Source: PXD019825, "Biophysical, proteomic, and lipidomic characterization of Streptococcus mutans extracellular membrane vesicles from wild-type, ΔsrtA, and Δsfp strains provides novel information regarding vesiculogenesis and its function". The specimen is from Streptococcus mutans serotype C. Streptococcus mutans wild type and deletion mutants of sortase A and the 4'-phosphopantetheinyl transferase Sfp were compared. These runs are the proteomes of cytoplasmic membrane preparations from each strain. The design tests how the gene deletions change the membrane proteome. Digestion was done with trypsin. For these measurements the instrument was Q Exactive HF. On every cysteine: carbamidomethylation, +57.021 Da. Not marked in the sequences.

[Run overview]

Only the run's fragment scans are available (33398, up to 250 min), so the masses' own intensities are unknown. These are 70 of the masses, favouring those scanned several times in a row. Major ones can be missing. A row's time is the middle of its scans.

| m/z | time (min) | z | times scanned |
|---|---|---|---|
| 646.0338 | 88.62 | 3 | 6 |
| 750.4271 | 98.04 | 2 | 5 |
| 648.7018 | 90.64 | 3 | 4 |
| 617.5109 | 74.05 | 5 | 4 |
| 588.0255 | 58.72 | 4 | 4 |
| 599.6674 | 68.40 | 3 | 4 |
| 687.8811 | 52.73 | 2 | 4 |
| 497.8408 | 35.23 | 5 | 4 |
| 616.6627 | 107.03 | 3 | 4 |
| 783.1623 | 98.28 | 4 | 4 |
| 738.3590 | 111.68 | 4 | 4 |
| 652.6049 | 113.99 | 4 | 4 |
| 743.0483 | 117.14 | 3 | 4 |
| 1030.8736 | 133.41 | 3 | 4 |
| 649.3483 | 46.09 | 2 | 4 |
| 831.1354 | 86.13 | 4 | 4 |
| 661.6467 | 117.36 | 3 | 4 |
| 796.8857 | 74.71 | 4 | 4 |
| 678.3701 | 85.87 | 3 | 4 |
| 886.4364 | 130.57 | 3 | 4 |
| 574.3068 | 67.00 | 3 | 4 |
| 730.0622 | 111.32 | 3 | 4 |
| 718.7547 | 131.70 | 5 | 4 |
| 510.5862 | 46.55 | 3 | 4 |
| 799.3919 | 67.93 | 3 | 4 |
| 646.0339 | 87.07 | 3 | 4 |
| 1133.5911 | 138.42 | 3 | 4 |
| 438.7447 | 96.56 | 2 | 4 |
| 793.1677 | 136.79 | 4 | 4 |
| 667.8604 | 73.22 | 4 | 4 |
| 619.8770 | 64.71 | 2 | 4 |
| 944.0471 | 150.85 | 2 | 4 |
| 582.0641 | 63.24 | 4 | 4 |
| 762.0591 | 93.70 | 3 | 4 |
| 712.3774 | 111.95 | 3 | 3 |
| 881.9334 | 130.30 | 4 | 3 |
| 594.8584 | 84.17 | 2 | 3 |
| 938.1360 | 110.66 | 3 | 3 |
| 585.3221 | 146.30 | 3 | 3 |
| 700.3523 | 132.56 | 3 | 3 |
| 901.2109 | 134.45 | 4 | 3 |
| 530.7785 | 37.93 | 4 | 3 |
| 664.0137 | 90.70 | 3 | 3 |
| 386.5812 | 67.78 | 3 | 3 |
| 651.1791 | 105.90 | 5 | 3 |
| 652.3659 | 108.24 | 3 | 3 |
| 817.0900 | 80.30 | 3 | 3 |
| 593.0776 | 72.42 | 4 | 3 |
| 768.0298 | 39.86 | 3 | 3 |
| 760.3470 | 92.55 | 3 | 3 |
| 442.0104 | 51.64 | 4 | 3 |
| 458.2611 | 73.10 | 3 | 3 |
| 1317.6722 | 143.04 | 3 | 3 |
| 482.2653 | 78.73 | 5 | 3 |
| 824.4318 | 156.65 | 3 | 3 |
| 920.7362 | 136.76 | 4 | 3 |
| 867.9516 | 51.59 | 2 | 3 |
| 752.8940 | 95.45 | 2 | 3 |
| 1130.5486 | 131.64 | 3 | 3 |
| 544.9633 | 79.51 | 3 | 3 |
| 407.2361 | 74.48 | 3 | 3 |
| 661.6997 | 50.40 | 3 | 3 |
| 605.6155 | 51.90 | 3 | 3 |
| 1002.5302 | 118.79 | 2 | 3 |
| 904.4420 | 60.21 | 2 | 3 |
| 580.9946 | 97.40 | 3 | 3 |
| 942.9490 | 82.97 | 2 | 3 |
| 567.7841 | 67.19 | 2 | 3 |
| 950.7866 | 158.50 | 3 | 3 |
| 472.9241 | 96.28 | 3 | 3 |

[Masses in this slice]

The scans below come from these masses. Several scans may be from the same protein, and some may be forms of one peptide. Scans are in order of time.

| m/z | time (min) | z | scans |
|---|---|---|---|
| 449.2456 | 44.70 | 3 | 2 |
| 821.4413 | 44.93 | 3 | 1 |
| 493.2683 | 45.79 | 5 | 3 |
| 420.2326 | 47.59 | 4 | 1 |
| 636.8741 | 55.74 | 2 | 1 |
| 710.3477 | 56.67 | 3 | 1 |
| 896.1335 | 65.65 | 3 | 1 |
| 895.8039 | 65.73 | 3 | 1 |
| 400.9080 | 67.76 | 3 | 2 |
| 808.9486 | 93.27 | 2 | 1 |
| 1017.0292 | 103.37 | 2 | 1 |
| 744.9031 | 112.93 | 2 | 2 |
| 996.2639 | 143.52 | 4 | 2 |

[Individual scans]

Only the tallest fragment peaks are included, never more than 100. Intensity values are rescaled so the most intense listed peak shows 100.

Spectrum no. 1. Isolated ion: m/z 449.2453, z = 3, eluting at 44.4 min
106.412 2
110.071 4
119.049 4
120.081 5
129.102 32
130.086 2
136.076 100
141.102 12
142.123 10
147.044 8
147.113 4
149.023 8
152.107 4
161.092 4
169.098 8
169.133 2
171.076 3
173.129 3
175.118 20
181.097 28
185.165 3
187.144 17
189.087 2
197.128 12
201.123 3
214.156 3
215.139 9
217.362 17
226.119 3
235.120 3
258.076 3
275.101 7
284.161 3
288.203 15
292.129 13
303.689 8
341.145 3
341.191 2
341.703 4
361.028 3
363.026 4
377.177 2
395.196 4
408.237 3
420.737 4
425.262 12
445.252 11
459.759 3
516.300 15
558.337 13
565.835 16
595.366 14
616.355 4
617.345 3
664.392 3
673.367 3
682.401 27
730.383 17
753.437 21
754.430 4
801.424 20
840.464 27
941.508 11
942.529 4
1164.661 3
Peak identities: 110.071 immonium H, 136.076 immonium Y, 161.092 internal-TS-CO, 171.076 internal-TS-H2O, 175.118 y1, 187.144 internal-LT-CO, 189.087 internal-TS, 197.128 internal-LT-H2O, 215.139 internal-LT, 275.101 b2-NH3, 288.203 y2, 292.129 b2, 341.703 y6++, 408.237 y3-NH3, 420.737 y8++, 425.262 y3, 595.366 y5, 664.392 y6-H2O, 673.367 precursor++, 682.401 y6, 753.437 y7, 840.464 y8, 941.508 y9
Putative peptide: YQLTSASGIHLR, confident

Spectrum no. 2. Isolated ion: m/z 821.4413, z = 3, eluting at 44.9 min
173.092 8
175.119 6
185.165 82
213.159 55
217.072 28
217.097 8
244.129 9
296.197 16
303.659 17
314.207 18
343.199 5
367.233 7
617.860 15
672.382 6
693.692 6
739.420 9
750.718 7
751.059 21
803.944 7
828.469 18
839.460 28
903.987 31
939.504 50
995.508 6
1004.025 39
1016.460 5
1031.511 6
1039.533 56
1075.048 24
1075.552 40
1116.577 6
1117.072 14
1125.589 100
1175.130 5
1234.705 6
Peak identities: 173.092 internal-TA, 175.119 y1, 185.165 a2, 213.159 b2, 244.129 internal-KD, 296.197 b3-H2O, 314.207 b3, 343.199 internal-VTAA, 367.233 b4-H2O, 617.860 y11++, 672.382 y6, 739.420 y13++, 803.944 y14++, 828.469 y8, 839.460 y15++, 903.987 y16++, 939.504 y17++, 995.508 y18-NH3++, 1004.025 y18++, 1039.533 y19++, 1075.048 y20++, 1075.552 y20++ isotope, 1116.577 y21-H2O++, 1117.072 y21-NH3++, 1125.589 y21++, 1175.130 y22++, 1234.705 y11
Putative peptide: IVTAAEAEAEKDRLHGVGIAQQR, confident

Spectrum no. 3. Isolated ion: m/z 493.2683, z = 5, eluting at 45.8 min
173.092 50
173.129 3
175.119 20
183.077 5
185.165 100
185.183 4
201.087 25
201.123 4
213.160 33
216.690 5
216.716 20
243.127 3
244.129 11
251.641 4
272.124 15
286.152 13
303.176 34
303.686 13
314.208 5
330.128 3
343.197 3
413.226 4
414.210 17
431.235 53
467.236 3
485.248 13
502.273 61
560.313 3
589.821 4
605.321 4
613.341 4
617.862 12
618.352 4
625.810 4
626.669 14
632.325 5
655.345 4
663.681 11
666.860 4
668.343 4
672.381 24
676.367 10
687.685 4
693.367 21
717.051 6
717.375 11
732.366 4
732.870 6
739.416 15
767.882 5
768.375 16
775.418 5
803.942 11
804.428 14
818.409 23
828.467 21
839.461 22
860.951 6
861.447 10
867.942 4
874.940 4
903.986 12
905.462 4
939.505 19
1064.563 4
Same neutral mass as scan 2, in a different charge state. Recurring here: that scan's y6, y8, y11++, y13++, y14++, y15++, y16++ and y17++.
Peak identities: 173.092 internal-TA, 173.129 internal-VT-CO, 175.119 y1, 183.077 internal-AE-H2O, 185.165 a2, 201.087 internal-AE, 201.123 internal-VT, 213.160 b2, 243.127 y4-NH3++, 244.129 internal-KD, 251.641 y4++, 272.124 internal-AAE, 286.152 y2-NH3, 303.176 y2, 314.208 b3, 330.128 internal-EAE, 343.197 internal-VTAA, 413.226 y3-H2O, 414.210 y3-NH3, 431.235 y3, 485.248 y4-NH3, 502.273 y4, 617.862 y11++, 626.669 y17+++, 655.345 y6-NH3, 666.860 y12-NH3++, 672.381 y6, 693.367 y19+++, 717.051 y20+++, 739.416 y13++, 803.942 y14++, 828.467 y8, 839.461 y15++, 903.986 y16++, 939.505 y17++
Putative peptide: IVTAAEAEAEKDRLHGVGIAQQR, confident

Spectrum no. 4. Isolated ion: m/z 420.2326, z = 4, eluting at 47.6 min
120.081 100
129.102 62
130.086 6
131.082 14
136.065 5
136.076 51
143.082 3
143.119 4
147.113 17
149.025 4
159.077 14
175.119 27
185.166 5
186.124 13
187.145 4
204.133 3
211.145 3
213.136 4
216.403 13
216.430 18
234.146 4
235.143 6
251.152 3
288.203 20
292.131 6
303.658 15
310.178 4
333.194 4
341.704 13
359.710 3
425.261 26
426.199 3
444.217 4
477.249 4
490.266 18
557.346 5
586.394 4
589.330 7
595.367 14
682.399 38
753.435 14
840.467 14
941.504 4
Relative to scan 1, this peptide measures about 332.19 Da heavier. The peaks in common include scan 1's y2, y3, y5, y6, y6++, y7, y8 and y9.
Peak identities: 120.081 immonium F, 131.082 internal-SA-CO, 136.076 immonium Y, 159.077 internal-SA, 175.119 y1, 186.124 internal-GK, 213.136 y3++, 251.152 internal-IH, 288.203 y2, 292.131 internal-YQ, 303.658 b5-H2O++, 333.194 b3, 341.704 y6++, 425.261 y3, 595.367 y5, 682.399 y6, 753.435 y7, 840.467 y8, 941.504 y9
Putative peptide: FGKYQLTSASGIHLR, confident

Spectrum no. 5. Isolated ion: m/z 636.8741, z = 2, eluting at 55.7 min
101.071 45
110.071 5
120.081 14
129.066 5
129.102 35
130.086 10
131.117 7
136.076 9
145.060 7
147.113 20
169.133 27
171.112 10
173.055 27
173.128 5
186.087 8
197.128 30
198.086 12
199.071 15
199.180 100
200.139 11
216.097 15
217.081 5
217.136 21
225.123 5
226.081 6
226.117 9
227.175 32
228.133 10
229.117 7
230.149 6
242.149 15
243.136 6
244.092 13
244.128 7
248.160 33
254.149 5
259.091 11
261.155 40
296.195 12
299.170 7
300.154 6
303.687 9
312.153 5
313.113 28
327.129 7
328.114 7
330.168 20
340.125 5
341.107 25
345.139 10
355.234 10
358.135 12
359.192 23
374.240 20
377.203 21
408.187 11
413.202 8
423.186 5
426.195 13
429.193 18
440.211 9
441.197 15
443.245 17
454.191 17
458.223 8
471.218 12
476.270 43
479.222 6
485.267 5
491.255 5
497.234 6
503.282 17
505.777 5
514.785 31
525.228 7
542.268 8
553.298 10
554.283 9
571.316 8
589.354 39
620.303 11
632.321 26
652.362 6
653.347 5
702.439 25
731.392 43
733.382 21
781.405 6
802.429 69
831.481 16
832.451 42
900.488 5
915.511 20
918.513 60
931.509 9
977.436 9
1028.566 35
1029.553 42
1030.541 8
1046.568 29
Peak identities: 101.071 immonium Q, 129.102 y1-H2O, 130.086 y1-NH3, 147.113 y1, 199.180 a2, 227.175 b2, 230.149 y2-H2O, 248.160 y2, 312.153 internal-SEI-H2O, 327.129 internal-QSE-H2O, 330.168 internal-SEI, 345.139 internal-QSE, 355.234 b3, 359.192 y3-H2O, 377.203 y3, 458.223 internal-LQSE, 476.270 y4, 514.785 y9-H2O++, 553.298 b5-H2O, 554.283 b5-NH3, 589.354 y5, 702.439 y6, 831.481 y7, 918.513 y8, 1028.566 y9-H2O, 1029.553 y9-NH3, 1046.568 y9
Putative peptide: LLQSEIIVETK, confident

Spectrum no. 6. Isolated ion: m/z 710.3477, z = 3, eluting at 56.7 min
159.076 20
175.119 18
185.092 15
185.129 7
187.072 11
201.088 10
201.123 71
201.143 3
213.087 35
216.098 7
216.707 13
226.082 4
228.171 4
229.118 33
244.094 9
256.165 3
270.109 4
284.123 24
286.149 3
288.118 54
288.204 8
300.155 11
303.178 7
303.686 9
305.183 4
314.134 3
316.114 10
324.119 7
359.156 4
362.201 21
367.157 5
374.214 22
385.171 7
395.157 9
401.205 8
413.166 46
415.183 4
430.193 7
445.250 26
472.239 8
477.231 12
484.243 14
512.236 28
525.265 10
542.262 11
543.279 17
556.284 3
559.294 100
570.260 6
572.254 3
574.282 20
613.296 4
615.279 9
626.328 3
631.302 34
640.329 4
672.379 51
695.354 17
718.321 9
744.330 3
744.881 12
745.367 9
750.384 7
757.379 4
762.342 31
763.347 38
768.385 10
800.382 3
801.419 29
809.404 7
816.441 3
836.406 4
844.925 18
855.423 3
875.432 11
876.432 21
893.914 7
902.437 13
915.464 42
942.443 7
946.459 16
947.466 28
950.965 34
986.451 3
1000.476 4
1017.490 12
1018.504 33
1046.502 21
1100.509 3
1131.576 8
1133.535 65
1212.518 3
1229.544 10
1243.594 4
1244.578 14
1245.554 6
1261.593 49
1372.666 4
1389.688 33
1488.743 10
Peak identities: 159.076 internal-DA-CO, 175.119 y1, 185.092 internal-PD-CO, 187.072 internal-DA, 201.088 internal-AE, 201.123 a2, 213.087 internal-PD, 216.098 internal-QS, 226.082 internal-NE-H2O, 228.171 internal-VK, 229.118 b2, 244.094 internal-NE, 284.123 internal-PDA, 286.149 y2-NH3, 300.155 internal-AEV, 303.178 y2, 316.114 internal-DAE, 374.214 y3, 413.166 internal-EPDA, 415.183 internal-DAEV, 445.250 y4, 484.243 a5, 512.236 b5, 542.262 b10++, 559.294 y5, 631.302 y11++, 640.329 internal-PDAEVK, 672.379 y6, 695.354 y12++, 744.881 y13++, 801.419 y7, 809.404 y14++, 836.406 y15-NH3++, 844.925 y15++, 893.914 y16-NH3++, 902.437 y16++, 915.464 y8, 942.443 y17-NH3++, 950.965 y17++, 1046.502 y9, 1133.535 y10, 1243.594 y11-H2O, 1244.578 y11-NH3, 1261.593 y11, 1372.666 y12-NH3, 1389.688 y12, 1488.743 y13
Putative peptide: VEPDAEVKQSMNEINAAQR, confident

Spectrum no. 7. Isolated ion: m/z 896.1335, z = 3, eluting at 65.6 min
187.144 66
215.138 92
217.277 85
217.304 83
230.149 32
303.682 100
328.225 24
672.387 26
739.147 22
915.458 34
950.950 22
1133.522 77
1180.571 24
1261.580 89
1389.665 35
Peak identities: 187.144 a2, 215.138 b2, 230.149 internal-TK, 328.225 b3, 672.387 y6, 915.458 y8, 950.950 y17++, 1133.522 y10, 1261.580 y11, 1389.665 y12
Putative peptide: TLITKVEPDAEVKQSMNEINAAQR isolated at M+1, fairly confident

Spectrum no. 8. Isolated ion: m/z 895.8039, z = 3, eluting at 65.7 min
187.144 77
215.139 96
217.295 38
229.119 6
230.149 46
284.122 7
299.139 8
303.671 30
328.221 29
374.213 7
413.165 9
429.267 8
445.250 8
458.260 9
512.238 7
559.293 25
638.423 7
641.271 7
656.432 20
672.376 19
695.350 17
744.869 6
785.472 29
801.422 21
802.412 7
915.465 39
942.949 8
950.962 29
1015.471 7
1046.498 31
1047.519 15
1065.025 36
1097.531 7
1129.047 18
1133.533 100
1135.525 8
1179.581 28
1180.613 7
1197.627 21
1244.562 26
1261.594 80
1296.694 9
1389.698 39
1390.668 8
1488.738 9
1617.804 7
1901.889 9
Against scan 6, the neutral mass is about 556.37 Da heavier. Shared peaks include scan 6's y9, y10, y11, y12, y12++, y13, y13++ and y17++. Shifted by that mass: scan 6's b2 to 785.472 (b7 here).
Peak identities: 187.144 a2, 215.139 b2, 229.119 internal-VE, 230.149 internal-TK, 284.122 internal-PDA, 328.221 b3, 374.213 y3, 413.165 internal-EPDA, 429.267 b4, 445.250 y4, 458.260 internal-TKVE, 559.293 y5, 638.423 b6-H2O, 656.432 b6, 672.376 y6, 695.350 y12++, 744.869 y13++, 785.472 b7, 801.422 y7, 915.465 y8, 950.962 y17++, 1015.471 y18++, 1046.498 y9, 1065.025 y19++, 1129.047 y20++, 1133.533 y10, 1179.581 y21++, 1180.613 b11-NH3, 1197.627 b11, 1244.562 y11-NH3, 1261.594 y11, 1296.694 b12, 1389.698 y12, 1488.738 y13, 1617.804 y14
Putative peptide: TLITKVEPDAEVKQSMNEINAAQR, confident

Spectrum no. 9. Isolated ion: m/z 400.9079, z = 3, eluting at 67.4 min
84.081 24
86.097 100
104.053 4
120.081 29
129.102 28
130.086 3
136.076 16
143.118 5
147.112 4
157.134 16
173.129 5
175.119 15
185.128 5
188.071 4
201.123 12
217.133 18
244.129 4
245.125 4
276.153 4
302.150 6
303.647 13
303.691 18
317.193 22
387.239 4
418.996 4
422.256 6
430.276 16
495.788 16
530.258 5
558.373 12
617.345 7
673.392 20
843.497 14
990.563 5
Peak identities: 84.081 immonium K-NH3, 86.097 immonium L/I, 120.081 immonium F, 157.134 internal-IA-CO, 175.119 y1, 185.128 internal-IA, 244.129 internal-DK, 302.150 internal-PFG, 317.193 y3, 422.256 y8++, 430.276 y4, 495.788 y9++, 530.258 internal-PFGID, 558.373 y5, 673.392 y6, 843.497 y8, 990.563 y9
Putative peptide: LPFGIDKIAAR, confident

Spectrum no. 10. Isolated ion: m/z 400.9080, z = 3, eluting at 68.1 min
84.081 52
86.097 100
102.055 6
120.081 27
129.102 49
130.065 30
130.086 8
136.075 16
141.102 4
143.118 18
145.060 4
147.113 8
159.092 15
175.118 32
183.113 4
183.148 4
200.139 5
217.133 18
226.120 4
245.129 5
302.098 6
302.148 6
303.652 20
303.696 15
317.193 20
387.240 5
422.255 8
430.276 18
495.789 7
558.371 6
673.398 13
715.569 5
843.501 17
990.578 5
Same precursor as scan 9. The peaks in common include that scan's y3, y4, y5, y6, y8, y8++, y9 and y9++.
Peak identities: 84.081 immonium K-NH3, 86.097 immonium L/I, 120.081 immonium F, 175.118 y1, 183.148 a2, 217.133 internal-PF-CO, 245.129 internal-PF, 302.148 internal-PFG, 317.193 y3, 422.255 y8++, 430.276 y4, 495.789 y9++, 558.371 y5, 673.398 y6, 843.501 y8, 990.578 y9
Putative peptide: LPFGIDKIAAR, confident

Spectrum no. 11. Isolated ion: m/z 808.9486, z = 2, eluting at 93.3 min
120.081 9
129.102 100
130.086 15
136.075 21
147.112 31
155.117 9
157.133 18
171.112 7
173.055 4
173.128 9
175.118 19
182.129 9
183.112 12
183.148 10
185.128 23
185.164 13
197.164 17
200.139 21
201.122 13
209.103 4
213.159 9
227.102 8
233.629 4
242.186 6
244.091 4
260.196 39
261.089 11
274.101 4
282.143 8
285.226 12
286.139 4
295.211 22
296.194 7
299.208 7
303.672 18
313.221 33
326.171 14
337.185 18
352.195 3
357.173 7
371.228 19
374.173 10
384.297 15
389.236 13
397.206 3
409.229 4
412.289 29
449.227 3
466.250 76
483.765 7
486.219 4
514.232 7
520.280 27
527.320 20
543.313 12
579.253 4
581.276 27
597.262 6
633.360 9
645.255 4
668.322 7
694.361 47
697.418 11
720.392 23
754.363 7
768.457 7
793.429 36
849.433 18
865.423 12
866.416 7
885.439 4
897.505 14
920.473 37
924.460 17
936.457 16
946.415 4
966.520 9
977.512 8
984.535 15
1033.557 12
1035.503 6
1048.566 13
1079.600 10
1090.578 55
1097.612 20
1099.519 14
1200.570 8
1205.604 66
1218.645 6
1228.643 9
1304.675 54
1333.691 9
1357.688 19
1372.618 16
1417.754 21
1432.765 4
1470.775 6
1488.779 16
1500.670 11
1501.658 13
Peak identities: 129.102 y1-H2O, 130.086 y1-NH3, 147.112 y1, 157.133 internal-AI-CO, 171.112 internal-GL, 173.055 internal-DG, 173.128 internal-SI-CO, 182.129 b2-H2O, 183.112 b2-NH3, 185.128 internal-AI, 185.164 internal-IV-CO, 200.139 b2, 201.122 internal-SI, 213.159 internal-IV, 242.186 y2-H2O, 260.196 y2, 261.089 internal-ME, 285.226 a3, 286.139 internal-DGL, 295.211 b3-H2O, 296.194 b3-NH3, 313.221 b3, 357.173 internal-DGLA, 371.228 y3-H2O, 374.173 internal-IME, 384.297 a4, 389.236 y3, 412.289 b4, 483.765 b10-H2O++, 520.280 y4, 527.320 b5, 633.360 y5, 697.418 b7, 720.392 y6, 768.457 b8, 849.433 y7, 897.505 b9, 920.473 y8, 966.520 b10-H2O, 984.535 b10, 1033.557 y9, 1079.600 b11-H2O, 1090.578 y10, 1097.612 b11, 1205.604 y11, 1228.643 b12, 1304.675 y12, 1357.688 b13, 1417.754 y13, 1470.775 b14, 1488.779 y14
Putative peptide: KAIVDGLAESIMELK, confident

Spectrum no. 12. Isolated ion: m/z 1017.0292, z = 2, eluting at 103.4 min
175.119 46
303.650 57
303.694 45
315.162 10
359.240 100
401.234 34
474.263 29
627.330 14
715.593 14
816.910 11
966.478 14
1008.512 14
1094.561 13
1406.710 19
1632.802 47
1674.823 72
Peak identities: 175.119 y1, 359.240 y3, 401.234 b3, 474.263 y4, 627.330 b5, 816.910 y14++, 966.478 y8, 1008.512 precursor-NH3++, 1094.561 y9, 1406.710 y12, 1632.802 y14, 1674.823 b14
Putative peptide: LMRPEAQIQSYIEDALR, fairly confident

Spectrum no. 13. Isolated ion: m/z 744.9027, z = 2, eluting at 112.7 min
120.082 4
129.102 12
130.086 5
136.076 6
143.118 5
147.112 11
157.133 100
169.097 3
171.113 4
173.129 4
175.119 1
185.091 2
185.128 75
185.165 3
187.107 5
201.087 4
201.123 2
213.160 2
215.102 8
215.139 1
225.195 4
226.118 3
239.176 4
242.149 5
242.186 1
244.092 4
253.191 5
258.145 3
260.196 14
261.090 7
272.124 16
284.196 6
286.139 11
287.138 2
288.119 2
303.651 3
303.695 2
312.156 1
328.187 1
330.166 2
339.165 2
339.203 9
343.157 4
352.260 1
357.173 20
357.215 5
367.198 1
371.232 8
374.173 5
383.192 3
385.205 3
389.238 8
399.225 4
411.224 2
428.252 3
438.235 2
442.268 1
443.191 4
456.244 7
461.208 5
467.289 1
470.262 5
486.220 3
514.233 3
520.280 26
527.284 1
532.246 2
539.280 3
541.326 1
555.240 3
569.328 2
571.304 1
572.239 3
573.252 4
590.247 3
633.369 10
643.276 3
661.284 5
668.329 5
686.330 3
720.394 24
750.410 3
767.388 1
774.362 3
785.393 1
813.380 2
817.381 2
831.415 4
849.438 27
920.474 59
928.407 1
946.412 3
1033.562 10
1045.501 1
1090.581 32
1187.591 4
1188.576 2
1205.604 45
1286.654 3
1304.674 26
Relative to scan 11, this peptide measures about 128.09 Da lighter. Shared peaks include scan 11's y5, y6, y7, y8, y9, y10, y11 and y12. Moved by the same mass: that scan's b3 to 185.128 (b2 here), b4 to 284.196 (b3 here), b5 to 399.225 (b4 here), b7 to 569.328 (b6 here).
Peak identities: 129.102 y1-H2O, 130.086 y1-NH3, 143.118 internal-GL-CO, 147.112 y1, 157.133 a2, 171.113 internal-GL, 173.129 internal-SI-CO, 185.128 b2, 185.165 internal-IV-CO, 187.107 internal-VD-CO, 201.087 internal-AE, 201.123 internal-SI, 213.160 internal-IV, 215.102 internal-VD, 242.149 internal-GLA, 242.186 y2-H2O, 260.196 y2, 261.090 internal-ME, 272.124 internal-VDG, 284.196 b3, 286.139 internal-DGL, 288.119 internal-AES, 312.156 internal-ESI-H2O, 328.187 internal-IVD, 330.166 internal-ESI, 357.173 internal-DGLA, 371.232 y3-H2O, 374.173 internal-IME, 385.205 internal-IVDG, 389.238 y3, 399.225 b4, 428.252 a5, 438.235 b5-H2O, 456.244 b5, 461.208 internal-ESIM, 520.280 y4, 569.328 b6, 633.369 y5, 720.394 y6, 849.438 y7, 920.474 y8, 1033.562 y9, 1090.581 y10, 1187.591 y11-H2O, 1188.576 y11-NH3, 1205.604 y11, 1286.654 y12-H2O, 1304.674 y12
Putative peptide: AIVDGLAESIMELK, confident

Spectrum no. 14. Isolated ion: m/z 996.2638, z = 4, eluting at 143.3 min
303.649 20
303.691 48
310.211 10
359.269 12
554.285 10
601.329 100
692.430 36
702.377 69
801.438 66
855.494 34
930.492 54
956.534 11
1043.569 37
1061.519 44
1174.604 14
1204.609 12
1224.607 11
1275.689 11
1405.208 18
Peak identities: 310.211 b3-H2O, 359.269 y3, 554.285 b5-H2O, 692.430 y6, 855.494 y7, 956.534 y8, 1043.569 y9, 1174.604 y10, 1204.609 y21++, 1275.689 b22++
Putative peptide: LTLDELFEKKDEIALEVQHQVAEEMSTYGYIIVK, tentative

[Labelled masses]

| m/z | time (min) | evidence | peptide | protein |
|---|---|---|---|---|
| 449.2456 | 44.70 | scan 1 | YQLTSASGIHLR | SPFH domain-containing protein (A0AAX1K0Y4) |
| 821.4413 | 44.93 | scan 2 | IVTAAEAEAEKDRLHGVGIAQQR | SPFH domain-containing protein (A0AAX1K0Y4) |
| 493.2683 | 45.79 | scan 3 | IVTAAEAEAEKDRLHGVGIAQQR | SPFH domain-containing protein (A0AAX1K0Y4) |
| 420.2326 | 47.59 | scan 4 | FGKYQLTSASGIHLR | SPFH domain-containing protein (A0AAX1K0Y4) |
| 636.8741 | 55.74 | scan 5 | LLQSEIIVETK | SPFH domain-containing protein (A0AAX1K0Y4) |
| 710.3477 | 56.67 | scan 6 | VEPDAEVKQSMNEINAAQR | SPFH domain-containing protein (A0AAX1K0Y4) |
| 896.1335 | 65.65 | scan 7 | TLITKVEPDAEVKQSMNEINAAQR isolated at M+1 | SPFH domain-containing protein (A0AAX1K0Y4) |
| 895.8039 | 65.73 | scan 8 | TLITKVEPDAEVKQSMNEINAAQR | SPFH domain-containing protein (A0AAX1K0Y4) |
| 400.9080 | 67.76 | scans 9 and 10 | LPFGIDKIAAR | SPFH domain-containing protein (A0AAX1K0Y4) |
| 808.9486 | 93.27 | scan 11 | KAIVDGLAESIMELK | SPFH domain-containing protein (A0AAX1K0Y4) |
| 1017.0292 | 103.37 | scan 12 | LMRPEAQIQSYIEDALR | SPFH domain-containing protein (A0AAX1K0Y4) |
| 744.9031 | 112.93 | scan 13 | AIVDGLAESIMELK | SPFH domain-containing protein (A0AAX1K0Y4) |
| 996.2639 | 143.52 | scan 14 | LTLDELFEKKDEIALEVQHQVAEEMSTYGYIIVK (uncertain) | SPFH domain-containing protein (A0AAX1K0Y4), if the peptide is right |

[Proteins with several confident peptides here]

- Scans 1, 2, 3, 4, 5, 6, 7, 8, 9, 10, 11, 12 and 13: 10 peptides of SPFH domain-containing protein (IGS65_006640, A0AAX1K0Y4). These scans cover residues 36-61, 66-76, 105-121, 161-184 and 200-237 of its 295 residues. Scan 14 may belong here too.